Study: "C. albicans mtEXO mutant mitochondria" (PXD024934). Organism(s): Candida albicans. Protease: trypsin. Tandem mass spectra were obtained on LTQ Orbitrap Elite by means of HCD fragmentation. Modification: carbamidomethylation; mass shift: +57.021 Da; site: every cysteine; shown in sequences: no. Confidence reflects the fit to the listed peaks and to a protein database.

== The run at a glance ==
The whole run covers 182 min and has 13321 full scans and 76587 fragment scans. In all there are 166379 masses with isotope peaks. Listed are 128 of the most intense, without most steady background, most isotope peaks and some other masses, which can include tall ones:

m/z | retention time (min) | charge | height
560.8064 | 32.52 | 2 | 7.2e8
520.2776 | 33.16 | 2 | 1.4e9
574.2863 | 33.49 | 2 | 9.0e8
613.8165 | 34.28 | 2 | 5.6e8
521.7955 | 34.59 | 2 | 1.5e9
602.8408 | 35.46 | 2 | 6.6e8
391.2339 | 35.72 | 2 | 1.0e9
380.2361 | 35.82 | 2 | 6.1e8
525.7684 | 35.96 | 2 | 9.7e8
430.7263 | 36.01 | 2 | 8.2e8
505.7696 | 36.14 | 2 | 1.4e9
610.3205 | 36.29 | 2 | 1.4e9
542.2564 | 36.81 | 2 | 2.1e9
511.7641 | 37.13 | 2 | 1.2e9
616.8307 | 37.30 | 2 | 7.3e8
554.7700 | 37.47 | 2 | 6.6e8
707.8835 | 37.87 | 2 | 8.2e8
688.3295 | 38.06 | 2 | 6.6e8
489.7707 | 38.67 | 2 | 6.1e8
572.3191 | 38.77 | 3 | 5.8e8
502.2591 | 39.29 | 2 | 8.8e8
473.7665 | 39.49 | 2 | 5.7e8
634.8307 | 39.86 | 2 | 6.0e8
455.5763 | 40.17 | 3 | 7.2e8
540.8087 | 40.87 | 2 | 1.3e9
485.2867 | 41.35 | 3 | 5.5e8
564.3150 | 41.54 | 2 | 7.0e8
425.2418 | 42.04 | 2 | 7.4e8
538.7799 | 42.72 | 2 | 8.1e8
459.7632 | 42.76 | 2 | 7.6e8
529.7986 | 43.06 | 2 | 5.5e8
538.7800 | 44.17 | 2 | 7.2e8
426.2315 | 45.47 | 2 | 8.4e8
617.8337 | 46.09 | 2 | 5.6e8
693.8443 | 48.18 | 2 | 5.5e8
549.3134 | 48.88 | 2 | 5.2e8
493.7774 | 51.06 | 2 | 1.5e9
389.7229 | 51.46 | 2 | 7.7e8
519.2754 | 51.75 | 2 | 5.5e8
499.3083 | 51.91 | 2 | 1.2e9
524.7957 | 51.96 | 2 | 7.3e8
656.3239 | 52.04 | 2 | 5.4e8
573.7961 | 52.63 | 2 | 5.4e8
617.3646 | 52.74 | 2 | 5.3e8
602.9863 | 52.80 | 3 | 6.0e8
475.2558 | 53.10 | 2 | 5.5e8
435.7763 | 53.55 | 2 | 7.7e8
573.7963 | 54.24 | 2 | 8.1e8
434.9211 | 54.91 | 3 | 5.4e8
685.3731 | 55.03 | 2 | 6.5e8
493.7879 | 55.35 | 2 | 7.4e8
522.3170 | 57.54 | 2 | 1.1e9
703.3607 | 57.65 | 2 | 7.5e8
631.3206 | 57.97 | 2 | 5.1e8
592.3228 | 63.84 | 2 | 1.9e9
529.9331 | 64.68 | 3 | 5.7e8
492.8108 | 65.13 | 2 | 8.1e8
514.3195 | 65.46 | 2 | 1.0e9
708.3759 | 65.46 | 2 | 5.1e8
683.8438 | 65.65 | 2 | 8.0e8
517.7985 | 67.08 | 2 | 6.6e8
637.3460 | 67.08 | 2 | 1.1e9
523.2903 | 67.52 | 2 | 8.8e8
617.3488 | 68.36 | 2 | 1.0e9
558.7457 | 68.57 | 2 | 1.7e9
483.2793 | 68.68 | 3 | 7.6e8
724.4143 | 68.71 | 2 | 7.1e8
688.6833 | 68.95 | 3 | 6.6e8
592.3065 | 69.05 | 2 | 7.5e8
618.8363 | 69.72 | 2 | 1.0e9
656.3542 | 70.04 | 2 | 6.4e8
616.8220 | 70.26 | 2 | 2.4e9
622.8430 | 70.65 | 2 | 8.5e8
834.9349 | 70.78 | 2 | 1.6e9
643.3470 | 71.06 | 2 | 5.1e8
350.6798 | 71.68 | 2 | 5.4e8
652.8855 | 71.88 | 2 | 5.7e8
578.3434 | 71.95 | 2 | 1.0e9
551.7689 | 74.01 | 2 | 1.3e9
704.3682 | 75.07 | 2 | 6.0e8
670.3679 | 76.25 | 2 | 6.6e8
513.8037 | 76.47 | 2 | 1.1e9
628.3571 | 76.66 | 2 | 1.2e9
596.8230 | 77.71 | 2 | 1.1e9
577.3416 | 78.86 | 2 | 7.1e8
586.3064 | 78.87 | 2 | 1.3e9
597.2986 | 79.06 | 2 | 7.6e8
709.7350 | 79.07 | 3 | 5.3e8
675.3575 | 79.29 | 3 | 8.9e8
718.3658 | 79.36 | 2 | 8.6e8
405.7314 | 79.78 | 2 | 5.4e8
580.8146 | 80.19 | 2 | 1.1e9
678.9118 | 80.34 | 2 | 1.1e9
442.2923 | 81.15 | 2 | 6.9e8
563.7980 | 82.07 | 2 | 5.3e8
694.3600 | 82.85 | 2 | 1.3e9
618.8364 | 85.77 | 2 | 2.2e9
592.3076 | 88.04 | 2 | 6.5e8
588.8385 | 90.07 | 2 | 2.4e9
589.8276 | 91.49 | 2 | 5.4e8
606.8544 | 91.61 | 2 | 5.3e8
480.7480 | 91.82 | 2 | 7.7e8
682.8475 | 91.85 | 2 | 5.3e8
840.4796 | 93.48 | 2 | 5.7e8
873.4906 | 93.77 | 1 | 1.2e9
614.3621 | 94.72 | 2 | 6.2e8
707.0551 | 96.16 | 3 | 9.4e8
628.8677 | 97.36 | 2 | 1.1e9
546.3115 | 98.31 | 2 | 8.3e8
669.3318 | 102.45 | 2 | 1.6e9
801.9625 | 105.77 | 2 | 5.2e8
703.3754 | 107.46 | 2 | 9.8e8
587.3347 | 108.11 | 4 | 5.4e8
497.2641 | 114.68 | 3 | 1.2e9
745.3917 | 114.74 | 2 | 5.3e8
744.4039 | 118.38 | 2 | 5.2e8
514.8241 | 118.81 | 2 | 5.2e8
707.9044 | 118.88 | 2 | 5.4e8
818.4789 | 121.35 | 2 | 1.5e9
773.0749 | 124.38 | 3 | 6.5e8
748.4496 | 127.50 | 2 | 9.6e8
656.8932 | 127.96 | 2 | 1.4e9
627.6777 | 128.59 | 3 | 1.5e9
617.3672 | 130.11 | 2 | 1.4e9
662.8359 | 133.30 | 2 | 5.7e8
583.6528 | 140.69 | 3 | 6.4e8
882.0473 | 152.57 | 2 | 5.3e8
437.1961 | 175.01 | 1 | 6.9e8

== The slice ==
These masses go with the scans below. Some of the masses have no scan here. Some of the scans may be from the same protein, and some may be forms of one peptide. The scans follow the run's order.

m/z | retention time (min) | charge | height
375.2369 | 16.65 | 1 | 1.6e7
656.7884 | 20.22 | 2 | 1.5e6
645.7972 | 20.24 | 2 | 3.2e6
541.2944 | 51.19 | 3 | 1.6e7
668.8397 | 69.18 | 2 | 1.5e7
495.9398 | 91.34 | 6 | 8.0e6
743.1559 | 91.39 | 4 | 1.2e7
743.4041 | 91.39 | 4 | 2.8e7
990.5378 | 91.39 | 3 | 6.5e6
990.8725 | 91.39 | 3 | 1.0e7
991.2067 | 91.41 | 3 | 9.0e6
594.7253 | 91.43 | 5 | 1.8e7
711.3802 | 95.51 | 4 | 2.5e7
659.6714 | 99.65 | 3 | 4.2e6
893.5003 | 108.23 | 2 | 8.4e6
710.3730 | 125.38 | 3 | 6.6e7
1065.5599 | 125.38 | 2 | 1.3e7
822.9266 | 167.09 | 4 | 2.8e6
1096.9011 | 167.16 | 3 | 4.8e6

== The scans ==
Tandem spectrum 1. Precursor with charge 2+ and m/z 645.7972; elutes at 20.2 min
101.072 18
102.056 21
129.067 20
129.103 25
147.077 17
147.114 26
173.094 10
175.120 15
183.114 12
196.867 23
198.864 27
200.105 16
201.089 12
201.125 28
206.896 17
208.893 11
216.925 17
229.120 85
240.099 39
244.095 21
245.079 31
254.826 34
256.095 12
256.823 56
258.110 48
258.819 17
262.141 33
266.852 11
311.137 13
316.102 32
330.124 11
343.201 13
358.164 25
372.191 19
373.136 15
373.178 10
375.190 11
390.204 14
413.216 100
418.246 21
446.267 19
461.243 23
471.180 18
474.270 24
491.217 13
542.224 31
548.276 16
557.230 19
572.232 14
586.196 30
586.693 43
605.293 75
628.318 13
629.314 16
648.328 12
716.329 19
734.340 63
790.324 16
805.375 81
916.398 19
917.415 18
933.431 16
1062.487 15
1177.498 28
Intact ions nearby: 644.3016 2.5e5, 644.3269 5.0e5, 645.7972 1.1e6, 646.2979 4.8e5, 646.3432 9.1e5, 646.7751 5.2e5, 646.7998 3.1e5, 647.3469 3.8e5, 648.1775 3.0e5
Rank 1: LDEQAEGSAQDK
Match confidence: 0.99
Other possibilities: -
Labelled peaks: Q immonium at 101.072 | E immonium at 102.056 | y1-H2O at 129.103 | y1 at 147.114 | a2 at 201.125 | b2 at 229.120 | internal AEG-H2O at 240.099 | internal AEG at 258.110 | y2 at 262.141 | b3 at 358.164 | y3-H2O at 372.191 | internal DEQ at 373.136 | y3-NH3 at 373.178 | y3 at 390.204 | y4 at 461.243 | y5 at 548.276 | y6 at 605.293 | y7-H2O at 716.329 | y7 at 734.340 | y8 at 805.375 | y9-NH3 at 916.398 | y9 at 933.431 | y10 at 1062.487 | y11 at 1177.498

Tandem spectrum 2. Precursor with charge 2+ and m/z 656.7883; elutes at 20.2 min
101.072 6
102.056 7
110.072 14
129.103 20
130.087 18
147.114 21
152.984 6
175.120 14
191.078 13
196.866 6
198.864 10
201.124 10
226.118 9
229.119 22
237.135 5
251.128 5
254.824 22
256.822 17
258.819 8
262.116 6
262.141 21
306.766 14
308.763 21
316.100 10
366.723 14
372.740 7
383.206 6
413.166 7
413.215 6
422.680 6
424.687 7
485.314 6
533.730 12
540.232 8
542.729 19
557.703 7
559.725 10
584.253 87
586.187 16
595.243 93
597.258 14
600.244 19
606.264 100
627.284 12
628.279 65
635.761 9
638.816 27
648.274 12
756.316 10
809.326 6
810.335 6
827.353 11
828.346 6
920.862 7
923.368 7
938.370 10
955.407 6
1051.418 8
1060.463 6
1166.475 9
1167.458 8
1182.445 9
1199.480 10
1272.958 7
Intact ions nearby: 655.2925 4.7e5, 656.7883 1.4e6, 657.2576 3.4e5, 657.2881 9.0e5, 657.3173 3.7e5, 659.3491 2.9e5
Compared with scan 1, the neutral mass is about 21.98 Da heavier. The peaks in common include scan 1's b2, y1 and y2. Moved by the same mass: scan 1's y7 to 756.316, y8 to 827.353, y9 to 955.407, y11 to 1199.480.
Rank 1: LDEQAEGSAQDK with a sodium ion in place of a proton (+21.982 Da); the site is not settled
Match confidence: 0.90
Other possibilities: -
Labelled peaks: Q immonium at 101.072 | E immonium at 102.056 | y1-H2O at 129.103 | y1-NH3 at 130.087 | y1 at 147.114 | a2 at 201.124 | b2 at 229.119 | y2 at 262.141 | y10-H2O^2 at 533.730 | b5-NH3 at 540.232 | y10^2 at 542.729 | y11^2 at 600.244 | precursor-NH3^2 at 648.274 | y7 at 756.316 | y8-NH3 at 810.335 | y8 at 827.353 | b9 at 923.368 | y9 at 955.407 | b11 at 1166.475 | y11-NH3 at 1182.445 | y11 at 1199.480

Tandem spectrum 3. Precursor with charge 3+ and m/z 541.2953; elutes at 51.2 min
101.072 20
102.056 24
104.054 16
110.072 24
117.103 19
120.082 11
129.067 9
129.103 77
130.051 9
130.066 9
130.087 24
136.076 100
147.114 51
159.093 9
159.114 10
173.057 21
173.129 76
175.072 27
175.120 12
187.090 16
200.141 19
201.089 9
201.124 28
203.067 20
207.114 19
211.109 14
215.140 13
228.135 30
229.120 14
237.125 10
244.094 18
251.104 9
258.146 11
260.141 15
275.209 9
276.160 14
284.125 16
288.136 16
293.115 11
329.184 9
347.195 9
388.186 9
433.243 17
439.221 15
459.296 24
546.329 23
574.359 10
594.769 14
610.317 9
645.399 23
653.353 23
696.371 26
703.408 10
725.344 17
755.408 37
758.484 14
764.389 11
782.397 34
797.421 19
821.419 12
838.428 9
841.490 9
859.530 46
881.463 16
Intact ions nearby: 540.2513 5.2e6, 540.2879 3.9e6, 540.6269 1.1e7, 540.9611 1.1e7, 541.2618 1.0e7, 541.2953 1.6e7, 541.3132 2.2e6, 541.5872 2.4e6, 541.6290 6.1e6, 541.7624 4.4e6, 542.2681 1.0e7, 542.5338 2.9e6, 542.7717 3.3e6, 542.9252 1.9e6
Rank 1: RLVGDVDYEEVAKK picked at isotope +1
Match confidence: 0.85
Other possibilities: other, probability 0.15
Labelled peaks: E immonium at 102.056 | y1-H2O at 129.103 | y1-NH3 at 130.087 | Y immonium at 136.076 | y1 at 147.114 | y2 at 275.209 | y5 at 574.359 | y6 at 703.408 | b7 at 755.408

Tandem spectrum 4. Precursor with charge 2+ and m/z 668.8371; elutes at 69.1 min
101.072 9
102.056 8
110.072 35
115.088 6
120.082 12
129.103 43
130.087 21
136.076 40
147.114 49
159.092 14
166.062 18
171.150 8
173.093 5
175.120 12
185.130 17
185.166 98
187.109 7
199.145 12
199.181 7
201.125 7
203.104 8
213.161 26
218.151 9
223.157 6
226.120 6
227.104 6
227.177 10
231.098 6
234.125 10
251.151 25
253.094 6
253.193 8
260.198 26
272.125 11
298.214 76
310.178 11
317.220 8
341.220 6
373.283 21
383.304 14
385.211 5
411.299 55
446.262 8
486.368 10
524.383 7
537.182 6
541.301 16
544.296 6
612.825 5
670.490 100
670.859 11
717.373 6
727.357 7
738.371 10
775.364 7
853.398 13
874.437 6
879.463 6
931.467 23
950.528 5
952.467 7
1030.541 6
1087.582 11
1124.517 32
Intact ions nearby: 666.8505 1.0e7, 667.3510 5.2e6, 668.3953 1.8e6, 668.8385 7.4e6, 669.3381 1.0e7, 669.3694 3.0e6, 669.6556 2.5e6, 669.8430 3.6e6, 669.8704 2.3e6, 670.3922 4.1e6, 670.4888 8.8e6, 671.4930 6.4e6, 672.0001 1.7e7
Rank 1: LVGDVDYEEVAK
Match confidence: 0.99
Other possibilities: -
Labelled peaks: E immonium at 102.056 | y1-H2O at 129.103 | y1-NH3 at 130.087 | Y immonium at 136.076 | y1 at 147.114 | a2 at 185.166 | y2-NH3 at 201.125 | b2 at 213.161 | y2 at 218.151 | internal VGD at 272.125 | y3 at 317.220 | b4 at 385.211 | y4 at 446.262 | internal DYEE at 537.182 | y6 at 738.371 | y7 at 853.398 | y8 at 952.467 | y10 at 1124.517

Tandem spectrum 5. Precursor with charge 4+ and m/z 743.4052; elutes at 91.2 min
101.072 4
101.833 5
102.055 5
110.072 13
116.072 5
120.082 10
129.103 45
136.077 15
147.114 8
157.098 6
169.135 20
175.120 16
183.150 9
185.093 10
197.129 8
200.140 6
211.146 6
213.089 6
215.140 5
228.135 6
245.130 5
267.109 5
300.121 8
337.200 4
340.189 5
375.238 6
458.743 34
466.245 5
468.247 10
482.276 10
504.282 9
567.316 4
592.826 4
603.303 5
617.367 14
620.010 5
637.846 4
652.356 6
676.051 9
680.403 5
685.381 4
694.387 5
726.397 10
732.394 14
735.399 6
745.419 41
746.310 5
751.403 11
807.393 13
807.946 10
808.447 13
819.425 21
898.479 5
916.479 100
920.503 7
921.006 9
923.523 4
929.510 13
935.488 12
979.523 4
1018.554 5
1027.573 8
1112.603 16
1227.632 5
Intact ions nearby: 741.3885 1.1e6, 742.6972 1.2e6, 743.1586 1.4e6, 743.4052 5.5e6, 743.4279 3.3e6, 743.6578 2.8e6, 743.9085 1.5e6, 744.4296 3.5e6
Rank 1: KAHEHGFKPLELNIKDPVPSDIEISR picked at isotope +1
Match confidence: 0.99
Other possibilities: -
Labelled peaks: E immonium at 102.055 | H immonium at 110.072 | F immonium at 120.082 | internal PS-CO at 157.098 | internal PV-CO at 169.135 | y1 at 175.120 | internal PL-CO at 183.150 | internal PS at 185.093 | internal PV at 197.129 | b2 at 200.140 | internal PL at 211.146 | internal DP at 213.089 | internal LN at 228.135 | y2-NH3 at 245.130 | internal HE at 267.109 | internal PSD at 300.121 | b3 at 337.200 | internal PLE at 340.189 | y3 at 375.238 | y8^2 at 458.743 | b4 at 466.245 | b8^2 at 468.247 | y4 at 504.282 | internal PLELN at 567.316 | b5 at 603.303 | y5 at 617.367 | b16^3 at 620.010 | b11^2 at 637.846 | b17^3 at 652.356 | internal PLELNI at 680.403 | b18^3 at 685.381 | b12^2 at 694.387 | y13-NH3^2 at 726.397 | y6 at 732.394 | b13^2 at 751.403 | b7 at 807.393 | b14^2 at 807.946 | b14^2 iso1 at 808.447 | y7 at 819.425 | y8-H2O at 898.479 | y8 at 916.479 | b16-H2O^2 at 920.503 | b16-NH3^2 at 921.006 | b16^2 at 929.510 | b8 at 935.488 | b18-H2O^2 at 1018.554 | b18^2 at 1027.573 | y10 at 1112.603 | y11 at 1227.632

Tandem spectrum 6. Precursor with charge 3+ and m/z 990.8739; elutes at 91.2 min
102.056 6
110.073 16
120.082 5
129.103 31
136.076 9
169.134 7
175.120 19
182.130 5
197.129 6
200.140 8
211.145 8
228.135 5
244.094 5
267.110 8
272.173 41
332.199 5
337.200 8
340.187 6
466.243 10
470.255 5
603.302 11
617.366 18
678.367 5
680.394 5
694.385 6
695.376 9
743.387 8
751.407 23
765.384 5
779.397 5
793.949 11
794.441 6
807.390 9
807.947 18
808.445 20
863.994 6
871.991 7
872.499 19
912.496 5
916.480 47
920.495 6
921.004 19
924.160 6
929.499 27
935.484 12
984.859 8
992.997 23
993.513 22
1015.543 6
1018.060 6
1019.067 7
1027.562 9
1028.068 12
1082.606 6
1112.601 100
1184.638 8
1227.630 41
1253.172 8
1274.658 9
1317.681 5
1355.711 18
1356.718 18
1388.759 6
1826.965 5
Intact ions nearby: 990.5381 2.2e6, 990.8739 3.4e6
Rank 1: KAHEHGFKPLELNIKDPVPSDIEISR picked at isotope +1
Match confidence: 0.99
Other possibilities: -
Labelled peaks: E immonium at 102.056 | H immonium at 110.073 | F immonium at 120.082 | internal PV-CO at 169.134 | y1 at 175.120 | b2-H2O at 182.130 | internal PV at 197.129 | b2 at 200.140 | internal PL at 211.145 | internal LN at 228.135 | internal HE at 267.110 | b3 at 337.200 | internal PLE at 340.187 | b4 at 466.243 | internal HGFK at 470.255 | b5 at 603.302 | y5 at 617.366 | y12^2 at 678.367 | b12^2 at 694.385 | b13^2 at 751.407 | a7 at 779.397 | b7 at 807.390 | b14^2 at 807.947 | b14^2 iso1 at 808.445 | b15^2 at 871.991 | b15^2 iso1 at 872.499 | y8 at 916.480 | b16-H2O^2 at 920.495 | b16-NH3^2 at 921.004 | y24^3 at 924.160 | b16^2 at 929.499 | b8 at 935.484 | precursor-NH3^3 at 984.859 | y9 at 1015.543 | y18^2 at 1018.060 | b18-NH3^2 at 1019.067 | b18^2 at 1027.562 | b18^2 iso1 at 1028.068 | y10 at 1112.601 | y11 at 1227.630 | b11 at 1274.658 | y12 at 1355.711 | y12 iso1 at 1356.718

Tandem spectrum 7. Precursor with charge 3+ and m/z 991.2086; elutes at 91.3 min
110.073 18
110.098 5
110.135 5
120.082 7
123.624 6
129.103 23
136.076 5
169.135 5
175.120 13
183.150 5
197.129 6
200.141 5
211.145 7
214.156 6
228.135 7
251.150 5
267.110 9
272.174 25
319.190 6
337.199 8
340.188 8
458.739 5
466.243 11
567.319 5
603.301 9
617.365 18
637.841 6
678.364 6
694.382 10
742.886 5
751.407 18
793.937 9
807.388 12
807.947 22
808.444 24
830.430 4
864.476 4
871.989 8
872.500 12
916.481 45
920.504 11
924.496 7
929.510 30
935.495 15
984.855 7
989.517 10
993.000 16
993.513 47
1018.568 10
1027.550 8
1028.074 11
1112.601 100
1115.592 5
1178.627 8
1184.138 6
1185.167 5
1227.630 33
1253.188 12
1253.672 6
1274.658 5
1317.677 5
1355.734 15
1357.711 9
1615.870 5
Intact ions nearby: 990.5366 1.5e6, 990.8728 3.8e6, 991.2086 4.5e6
Rank 1: KAHEHGFKPLELNIKDPVPSDIEISR picked at isotope +2
Match confidence: 0.99
Other possibilities: -
Labelled peaks: H immonium at 110.073 | F immonium at 120.082 | internal PV-CO at 169.135 | y1 at 175.120 | internal PL-CO at 183.150 | internal PV at 197.129 | b2 at 200.141 | internal PL at 211.145 | internal LN at 228.135 | internal HE at 267.110 | b3-H2O at 319.190 | b3 at 337.199 | internal PLE at 340.188 | y8^2 at 458.739 | b4 at 466.243 | internal PLELN at 567.319 | b5 at 603.301 | y5 at 617.365 | b11^2 at 637.841 | y12^2 at 678.364 | b12^2 at 694.382 | b13-NH3^2 at 742.886 | b13^2 at 751.407 | b7 at 807.388 | b14^2 at 807.947 | b14^2 iso1 at 808.444 | b15^2 at 871.989 | y8 at 916.481 | b16-H2O^2 at 920.504 | b16^2 at 929.510 | b8 at 935.495 | precursor-NH3^3 at 984.855 | b18-H2O^2 at 1018.568 | y10 at 1112.601 | y21^2 at 1184.138 | y11 at 1227.630 | b11 at 1274.658 | y12 at 1355.734

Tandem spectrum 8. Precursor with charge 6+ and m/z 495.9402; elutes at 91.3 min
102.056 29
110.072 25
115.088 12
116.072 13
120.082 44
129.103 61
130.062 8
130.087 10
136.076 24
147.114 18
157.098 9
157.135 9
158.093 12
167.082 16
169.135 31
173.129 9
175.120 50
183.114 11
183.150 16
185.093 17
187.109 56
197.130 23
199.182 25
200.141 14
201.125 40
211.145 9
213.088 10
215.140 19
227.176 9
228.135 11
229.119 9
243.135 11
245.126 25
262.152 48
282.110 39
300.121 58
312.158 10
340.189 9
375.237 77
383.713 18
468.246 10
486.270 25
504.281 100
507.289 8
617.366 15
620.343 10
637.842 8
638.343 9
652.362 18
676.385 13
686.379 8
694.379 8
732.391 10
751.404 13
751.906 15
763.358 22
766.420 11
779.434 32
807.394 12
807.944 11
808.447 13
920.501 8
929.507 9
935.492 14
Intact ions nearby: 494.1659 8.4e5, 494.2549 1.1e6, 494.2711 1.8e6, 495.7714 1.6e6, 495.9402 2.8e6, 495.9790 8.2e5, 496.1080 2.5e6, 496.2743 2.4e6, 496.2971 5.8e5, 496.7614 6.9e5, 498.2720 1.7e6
Rank 1: KAHEHGFKPLELNIKDPVPSDIEISR picked at isotope +1
Match confidence: 0.99
Other possibilities: -
Labelled peaks: E immonium at 102.056 | H immonium at 110.072 | F immonium at 120.082 | internal PS-CO at 157.098 | y1-NH3 at 158.093 | internal PS-H2O at 167.082 | internal PV-CO at 169.135 | internal IS-CO at 173.129 | y1 at 175.120 | b2-NH3 at 183.114 | internal PL-CO at 183.150 | internal PS at 185.093 | internal PV at 197.130 | b2 at 200.141 | internal IS at 201.125 | internal PL at 211.145 | internal DP at 213.088 | internal LE-CO at 215.140 | internal LN at 228.135 | internal DI at 229.119 | internal LE at 243.135 | y2-NH3 at 245.126 | y2 at 262.152 | internal PSD-H2O at 282.110 | internal PSD at 300.121 | internal DPV at 312.158 | internal PLE at 340.189 | y3 at 375.237 | b8^2 at 468.246 | y4-H2O at 486.270 | y4 at 504.281 | y5 at 617.366 | b11^2 at 637.842 | b11^2 iso1 at 638.343 | b17^3 at 652.362 | b12^2 at 694.379 | y6 at 732.391 | b13^2 at 751.404 | b13^2 iso1 at 751.906 | b7 at 807.394 | b14^2 at 807.944 | b14^2 iso1 at 808.447 | b16-H2O^2 at 920.501 | b16^2 at 929.507 | b8 at 935.492

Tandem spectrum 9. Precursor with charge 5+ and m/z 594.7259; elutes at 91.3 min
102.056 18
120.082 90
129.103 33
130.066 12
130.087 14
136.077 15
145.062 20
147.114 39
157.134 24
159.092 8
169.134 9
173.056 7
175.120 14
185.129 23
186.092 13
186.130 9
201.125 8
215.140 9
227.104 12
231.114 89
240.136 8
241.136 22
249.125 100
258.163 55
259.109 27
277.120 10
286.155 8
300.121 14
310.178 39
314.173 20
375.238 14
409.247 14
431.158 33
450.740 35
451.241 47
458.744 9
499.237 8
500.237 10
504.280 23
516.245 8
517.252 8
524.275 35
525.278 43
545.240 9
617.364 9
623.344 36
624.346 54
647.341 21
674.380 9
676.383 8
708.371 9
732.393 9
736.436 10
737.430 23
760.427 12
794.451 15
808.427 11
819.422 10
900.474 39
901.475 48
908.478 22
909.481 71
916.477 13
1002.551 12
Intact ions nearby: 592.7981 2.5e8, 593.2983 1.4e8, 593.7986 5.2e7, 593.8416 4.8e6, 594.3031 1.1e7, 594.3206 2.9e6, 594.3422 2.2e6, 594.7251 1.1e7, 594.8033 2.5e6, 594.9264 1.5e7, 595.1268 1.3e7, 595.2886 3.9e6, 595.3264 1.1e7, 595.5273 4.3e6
Rank 1: KAHEHGFKPLELNIKDPVPSDIEISR
Match confidence: 0.90
Other possibilities: -
Labelled peaks: E immonium at 102.056 | F immonium at 120.082 | y1 at 175.120 | y3 at 375.238 | y8^2 at 458.744 | y4 at 504.280 | y5 at 617.364 | y6 at 732.393 | y7 at 819.422 | y8 at 916.477

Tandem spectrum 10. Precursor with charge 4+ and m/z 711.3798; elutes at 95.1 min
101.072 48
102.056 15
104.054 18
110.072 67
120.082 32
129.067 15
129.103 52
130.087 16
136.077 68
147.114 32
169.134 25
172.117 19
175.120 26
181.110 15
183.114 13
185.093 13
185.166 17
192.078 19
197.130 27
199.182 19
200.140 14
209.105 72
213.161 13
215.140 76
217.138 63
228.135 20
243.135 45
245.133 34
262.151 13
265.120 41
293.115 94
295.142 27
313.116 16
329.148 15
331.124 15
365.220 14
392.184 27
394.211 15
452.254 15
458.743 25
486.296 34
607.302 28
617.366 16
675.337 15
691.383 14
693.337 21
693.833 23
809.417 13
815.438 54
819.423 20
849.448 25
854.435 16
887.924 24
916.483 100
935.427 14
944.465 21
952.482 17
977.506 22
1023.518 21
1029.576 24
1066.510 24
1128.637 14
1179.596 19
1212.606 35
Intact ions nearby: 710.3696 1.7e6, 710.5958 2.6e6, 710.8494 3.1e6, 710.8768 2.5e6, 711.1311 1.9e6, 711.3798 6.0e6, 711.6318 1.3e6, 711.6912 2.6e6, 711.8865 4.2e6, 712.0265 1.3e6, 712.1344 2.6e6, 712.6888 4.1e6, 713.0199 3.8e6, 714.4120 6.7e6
Rank 1: AHEHGFKPLELNIKDPVPSDIEISR picked at isotope +1
Match confidence: 0.65
Other possibilities: AHEHGFKPLELN[Deamidated]IKDPVPSDIEISR, probability 0.25
Labelled peaks under the best match: E immonium at 102.056 | H immonium at 110.072 | F immonium at 120.082 | y1 at 175.120 | a2 at 181.110 | b2 at 209.105 | y2 at 262.151 | y8^2 at 458.743 | y5 at 617.366 | y7 at 819.423 | y8 at 916.483

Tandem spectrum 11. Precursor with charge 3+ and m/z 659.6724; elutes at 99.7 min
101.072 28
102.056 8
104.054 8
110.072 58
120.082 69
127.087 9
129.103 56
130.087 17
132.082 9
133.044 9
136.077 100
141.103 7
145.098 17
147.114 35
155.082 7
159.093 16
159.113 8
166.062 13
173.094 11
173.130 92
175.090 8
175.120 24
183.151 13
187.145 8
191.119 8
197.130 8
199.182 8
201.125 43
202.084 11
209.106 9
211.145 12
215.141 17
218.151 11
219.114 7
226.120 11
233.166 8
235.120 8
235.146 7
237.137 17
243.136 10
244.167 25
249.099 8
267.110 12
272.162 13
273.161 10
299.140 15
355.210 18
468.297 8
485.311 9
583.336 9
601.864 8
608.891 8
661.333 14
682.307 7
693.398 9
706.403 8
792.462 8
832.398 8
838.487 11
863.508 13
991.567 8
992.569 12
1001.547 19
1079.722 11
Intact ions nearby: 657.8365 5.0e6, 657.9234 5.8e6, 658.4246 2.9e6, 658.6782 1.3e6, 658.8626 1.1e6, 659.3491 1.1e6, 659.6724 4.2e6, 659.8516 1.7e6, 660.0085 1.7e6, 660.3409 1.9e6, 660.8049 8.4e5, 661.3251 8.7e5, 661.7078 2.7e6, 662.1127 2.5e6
Rank 1: TVAMLCSNVYDAALIHAK
Match confidence: 0.90
Other possibilities: -
Labelled peaks: M immonium at 104.054 | H immonium at 110.072 | y1-H2O at 129.103 | y1-NH3 at 130.087 | C(cam) immonium at 133.044 | Y immonium at 136.077 | y1 at 147.114 | a2 at 173.130 | b2 at 201.125 | internal SN at 202.084 | internal HA at 209.106 | y2 at 218.151 | a3 at 244.167 | b3 at 272.162 | y3 at 355.210 | y4 at 468.297 | y8 at 838.487 | y9 at 1001.547

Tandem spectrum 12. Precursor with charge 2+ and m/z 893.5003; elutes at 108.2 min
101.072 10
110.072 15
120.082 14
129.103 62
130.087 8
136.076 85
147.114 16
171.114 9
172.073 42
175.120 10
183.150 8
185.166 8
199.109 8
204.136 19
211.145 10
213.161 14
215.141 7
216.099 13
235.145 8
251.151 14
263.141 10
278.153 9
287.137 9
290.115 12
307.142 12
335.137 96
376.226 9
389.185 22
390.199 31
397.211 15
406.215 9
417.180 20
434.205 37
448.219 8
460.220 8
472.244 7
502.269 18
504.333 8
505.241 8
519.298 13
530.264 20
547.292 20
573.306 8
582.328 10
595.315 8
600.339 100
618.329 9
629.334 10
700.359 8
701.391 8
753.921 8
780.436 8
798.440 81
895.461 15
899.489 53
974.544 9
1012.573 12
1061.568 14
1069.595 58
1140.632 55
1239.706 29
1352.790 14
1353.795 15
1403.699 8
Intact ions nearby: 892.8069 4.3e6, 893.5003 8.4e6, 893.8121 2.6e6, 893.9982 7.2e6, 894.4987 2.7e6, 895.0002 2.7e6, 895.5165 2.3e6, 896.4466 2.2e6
Rank 1: GNYVLVAGITPTPLGEGK
Match confidence: 0.90
Other possibilities: -
Labelled peaks: y1-H2O at 129.103 | y1-NH3 at 130.087 | Y immonium at 136.076 | y1 at 147.114 | internal VA at 171.114 | b2 at 172.073 | internal PL-CO at 183.150 | internal VL-CO at 185.166 | internal TP at 199.109 | y2 at 204.136 | internal PL at 211.145 | internal VL at 213.161 | internal IT at 215.141 | internal YV-CO at 235.145 | internal YV at 263.141 | a3 at 307.142 | b3 at 335.137 | internal YVL at 376.226 | y4 at 390.199 | internal TPTP at 397.211 | b4-NH3 at 417.180 | b4 at 434.205 | a5 at 519.298 | b5-NH3 at 530.264 | b5 at 547.292 | y6-H2O at 582.328 | internal PTPLGE at 595.315 | y6 at 600.339 | b6-NH3 at 629.334 | y7 at 701.391 | y8-H2O at 780.436 | y8 at 798.440 | y9 at 899.489 | y10 at 1012.573 | y11 at 1069.595 | y12 at 1140.632 | y13 at 1239.706 | y14 at 1352.790 | y14 iso1 at 1353.795

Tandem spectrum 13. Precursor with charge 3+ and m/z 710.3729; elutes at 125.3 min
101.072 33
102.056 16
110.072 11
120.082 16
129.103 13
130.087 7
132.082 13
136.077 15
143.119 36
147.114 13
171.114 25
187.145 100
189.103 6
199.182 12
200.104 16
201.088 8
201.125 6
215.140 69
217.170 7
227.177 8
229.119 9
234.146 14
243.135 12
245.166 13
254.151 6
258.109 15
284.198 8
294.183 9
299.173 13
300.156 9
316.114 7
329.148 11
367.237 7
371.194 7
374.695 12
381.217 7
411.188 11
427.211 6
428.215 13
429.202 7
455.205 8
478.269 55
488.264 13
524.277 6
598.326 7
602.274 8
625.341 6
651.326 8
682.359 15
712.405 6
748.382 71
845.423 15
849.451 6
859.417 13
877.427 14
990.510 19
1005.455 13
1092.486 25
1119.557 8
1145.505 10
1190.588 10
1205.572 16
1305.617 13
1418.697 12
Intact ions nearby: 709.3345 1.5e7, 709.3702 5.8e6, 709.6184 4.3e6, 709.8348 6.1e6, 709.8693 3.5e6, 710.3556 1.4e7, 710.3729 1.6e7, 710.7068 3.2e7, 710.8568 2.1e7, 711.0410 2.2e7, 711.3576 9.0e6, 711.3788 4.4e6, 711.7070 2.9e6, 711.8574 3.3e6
Rank 1: VAQELGILDAELEPYGHFK
Match confidence: 0.99
Other possibilities: -
Labelled peaks: Q immonium at 101.072 | E immonium at 102.056 | H immonium at 110.072 | F immonium at 120.082 | y1-H2O at 129.103 | y1-NH3 at 130.087 | Y immonium at 136.077 | a2 at 143.119 | y1 at 147.114 | b2 at 171.114 | internal LGI at 284.198 | y2 at 294.183 | b3 at 299.173 | internal ELG at 300.156 | internal DAE at 316.114 | internal AQE at 329.148 | internal QEL at 371.194 | y6^2 at 374.695 | b4-NH3 at 411.188 | b4 at 428.215 | internal LDAE at 429.202 | internal PYGH at 455.205 | y4 at 488.264 | b5-NH3 at 524.277 | b6 at 598.326 | internal PYGHF at 602.274 | y5 at 651.326 | y6 at 748.382 | y7-H2O at 859.417 | y7 at 877.427 | y8 at 990.510 | y9 at 1119.557 | y10 at 1190.588 | y11 at 1305.617 | y12 at 1418.697

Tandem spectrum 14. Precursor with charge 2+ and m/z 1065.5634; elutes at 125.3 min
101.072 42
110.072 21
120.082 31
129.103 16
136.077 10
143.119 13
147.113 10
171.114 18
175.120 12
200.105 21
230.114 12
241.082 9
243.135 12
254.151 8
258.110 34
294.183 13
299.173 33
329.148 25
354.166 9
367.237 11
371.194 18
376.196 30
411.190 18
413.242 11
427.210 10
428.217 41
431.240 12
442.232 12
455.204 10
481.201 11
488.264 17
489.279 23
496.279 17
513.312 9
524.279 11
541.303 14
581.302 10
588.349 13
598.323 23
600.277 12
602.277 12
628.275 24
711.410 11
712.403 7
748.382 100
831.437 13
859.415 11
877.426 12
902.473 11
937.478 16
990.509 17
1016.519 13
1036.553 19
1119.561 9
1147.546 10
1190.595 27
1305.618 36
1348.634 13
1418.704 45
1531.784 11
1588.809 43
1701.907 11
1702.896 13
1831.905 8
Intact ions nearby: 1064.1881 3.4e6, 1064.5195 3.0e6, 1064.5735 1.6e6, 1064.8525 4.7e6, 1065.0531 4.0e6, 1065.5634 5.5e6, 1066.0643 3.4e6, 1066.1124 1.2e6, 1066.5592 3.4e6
Rank 1: VAQELGILDAELEPYGHFK picked at isotope +1
Match confidence: 0.90
Other possibilities: -
Labelled peaks: Q immonium at 101.072 | H immonium at 110.072 | F immonium at 120.082 | y1-H2O at 129.103 | Y immonium at 136.077 | a2 at 143.119 | y1 at 147.113 | b2 at 171.114 | internal AQ at 200.105 | internal QE-CO at 230.114 | internal EL at 243.135 | internal QE at 258.110 | y2 at 294.183 | b3 at 299.173 | internal AQE at 329.148 | internal QEL at 371.194 | b4-NH3 at 411.190 | internal ELGI at 413.242 | b4 at 428.217 | y3 at 431.240 | internal AQEL at 442.232 | internal PYGH at 455.204 | y4 at 488.264 | b5-NH3 at 524.279 | b5 at 541.303 | b6-NH3 at 581.302 | b6 at 598.323 | internal PYGHF at 602.277 | b7 at 711.410 | y6 at 748.382 | y7-H2O at 859.415 | y7 at 877.426 | y8 at 990.509 | y9 at 1119.561 | y10 at 1190.595 | y11 at 1305.618 | y12 at 1418.704 | y13 at 1531.784 | y14 at 1588.809 | y15 at 1701.907 | y15 iso1 at 1702.896

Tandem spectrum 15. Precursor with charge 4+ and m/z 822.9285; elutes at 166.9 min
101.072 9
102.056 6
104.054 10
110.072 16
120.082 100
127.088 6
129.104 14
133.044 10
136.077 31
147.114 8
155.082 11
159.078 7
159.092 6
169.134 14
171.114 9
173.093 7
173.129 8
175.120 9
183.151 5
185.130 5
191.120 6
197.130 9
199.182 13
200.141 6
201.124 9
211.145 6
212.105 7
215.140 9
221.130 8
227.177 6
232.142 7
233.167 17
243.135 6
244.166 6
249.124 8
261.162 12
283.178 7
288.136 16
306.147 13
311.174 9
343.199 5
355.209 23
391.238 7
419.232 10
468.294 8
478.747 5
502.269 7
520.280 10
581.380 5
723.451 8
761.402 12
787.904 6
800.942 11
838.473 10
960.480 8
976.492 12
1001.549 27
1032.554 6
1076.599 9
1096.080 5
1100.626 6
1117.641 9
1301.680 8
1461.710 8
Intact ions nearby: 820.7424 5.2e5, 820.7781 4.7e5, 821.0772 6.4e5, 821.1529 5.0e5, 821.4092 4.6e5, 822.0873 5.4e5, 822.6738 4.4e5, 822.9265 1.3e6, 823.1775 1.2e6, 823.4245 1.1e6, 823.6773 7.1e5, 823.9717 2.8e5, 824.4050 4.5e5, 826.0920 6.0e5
Rank 1: ASFITPVPGGVGPMTVAMLCSNVYDAALIHAK picked at isotope +1
Match confidence: 0.90
Other possibilities: -
Labelled peaks: M immonium at 104.054 | H immonium at 110.072 | F immonium at 120.082 | internal PG-CO at 127.088 | y1-H2O at 129.104 | C(cam) immonium at 133.044 | Y immonium at 136.077 | y1 at 147.114 | internal PG at 155.082 | b2 at 159.078 | internal PV-CO at 169.134 | internal VA at 171.114 | internal AL at 185.130 | internal PV at 197.130 | internal LI-CO at 199.182 | y2-H2O at 200.141 | y2-NH3 at 201.124 | internal PGG at 212.105 | internal IT at 215.140 | internal LI at 227.177 | internal FI-CO at 233.167 | internal FI at 261.162 | b3-H2O at 288.136 | b3 at 306.147 | internal VPGG at 311.174 | y3 at 355.209 | a4 at 391.238 | b4 at 419.232 | y4 at 468.294 | b5-H2O at 502.269 | b5 at 520.280 | y5 at 581.380 | y7 at 723.451 | y14^2 at 787.904 | y8 at 838.473 | y9 at 1001.549 | y10 at 1100.626 | y12 at 1301.680 | y13 at 1461.710

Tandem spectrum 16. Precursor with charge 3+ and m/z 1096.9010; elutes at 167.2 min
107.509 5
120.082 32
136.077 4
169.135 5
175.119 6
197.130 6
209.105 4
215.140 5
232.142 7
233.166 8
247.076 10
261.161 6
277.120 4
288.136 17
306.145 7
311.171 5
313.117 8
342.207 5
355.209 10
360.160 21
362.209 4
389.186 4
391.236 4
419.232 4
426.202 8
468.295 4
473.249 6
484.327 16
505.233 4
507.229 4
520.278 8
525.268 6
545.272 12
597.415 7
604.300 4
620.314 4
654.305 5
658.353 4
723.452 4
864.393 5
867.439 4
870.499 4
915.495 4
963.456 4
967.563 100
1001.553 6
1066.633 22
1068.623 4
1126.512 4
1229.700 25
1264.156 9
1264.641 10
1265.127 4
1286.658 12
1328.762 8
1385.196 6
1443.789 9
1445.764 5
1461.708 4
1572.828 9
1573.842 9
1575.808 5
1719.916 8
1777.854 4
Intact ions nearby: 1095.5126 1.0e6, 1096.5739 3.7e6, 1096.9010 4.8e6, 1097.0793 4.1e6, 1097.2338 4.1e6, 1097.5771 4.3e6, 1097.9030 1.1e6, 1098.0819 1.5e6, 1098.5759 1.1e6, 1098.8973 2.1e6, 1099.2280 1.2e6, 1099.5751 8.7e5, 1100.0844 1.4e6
Rank 1: ASFITPVPGGVGPMTVAMLCSNVYDAALIHAK picked at isotope +1
Match confidence: 0.90
Other possibilities: -
Labelled peaks: F immonium at 120.082 | Y immonium at 136.077 | b3-H2O at 288.136 | b3 at 306.145 | y3 at 355.209 | a4 at 391.236 | b4 at 419.232 | y4 at 468.295 | b5 at 520.278 | y7 at 723.452 | y9 at 1001.553 | y25^2 at 1286.658 | y13 at 1461.708

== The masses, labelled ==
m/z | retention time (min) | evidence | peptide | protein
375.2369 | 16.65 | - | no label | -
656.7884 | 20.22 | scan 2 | LDEQAEGSAQDK + a sodium ion in place of a proton (+21.982 Da) (site open) | MIS12
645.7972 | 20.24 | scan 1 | LDEQAEGSAQDK | MIS12
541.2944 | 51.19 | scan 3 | RLVGDVDYEEVAKK picked at isotope +1 | MIS12
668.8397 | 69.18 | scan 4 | LVGDVDYEEVAK | MIS12
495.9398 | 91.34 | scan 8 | KAHEHGFKPLELNIKDPVPSDIEISR picked at isotope +1 | MIS12
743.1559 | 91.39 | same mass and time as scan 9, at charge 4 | KAHEHGFKPLELNIKDPVPSDIEISR | MIS12
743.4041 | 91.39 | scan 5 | KAHEHGFKPLELNIKDPVPSDIEISR picked at isotope +1 | MIS12
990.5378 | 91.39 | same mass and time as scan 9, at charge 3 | KAHEHGFKPLELNIKDPVPSDIEISR | MIS12
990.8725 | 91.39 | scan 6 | KAHEHGFKPLELNIKDPVPSDIEISR picked at isotope +1 | MIS12
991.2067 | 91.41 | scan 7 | KAHEHGFKPLELNIKDPVPSDIEISR picked at isotope +2 | MIS12
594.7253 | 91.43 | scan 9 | KAHEHGFKPLELNIKDPVPSDIEISR | MIS12
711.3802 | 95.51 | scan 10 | AHEHGFKPLELNIKDPVPSDIEISR picked at isotope +1 (uncertain) | MIS12
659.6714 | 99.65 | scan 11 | TVAMLCSNVYDAALIHAK | MIS12
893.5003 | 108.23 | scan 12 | GNYVLVAGITPTPLGEGK | MIS12
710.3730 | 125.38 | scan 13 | VAQELGILDAELEPYGHFK | MIS12
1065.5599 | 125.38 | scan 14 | VAQELGILDAELEPYGHFK picked at isotope +1 | MIS12
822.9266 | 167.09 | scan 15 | ASFITPVPGGVGPMTVAMLCSNVYDAALIHAK picked at isotope +1 | MIS12
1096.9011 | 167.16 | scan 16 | ASFITPVPGGVGPMTVAMLCSNVYDAALIHAK picked at isotope +1 | MIS12

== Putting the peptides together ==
- Scans 1, 2, 3, 4, 5, 6, 7, 8, 9, 10, 11, 12, 13, 14, 15 and 16: 9 peptides of Mis12p (MIS12, A0A1D8PRL4). These scans cover residues 323-394, 404-422 and 434-463 of its 1025 residues.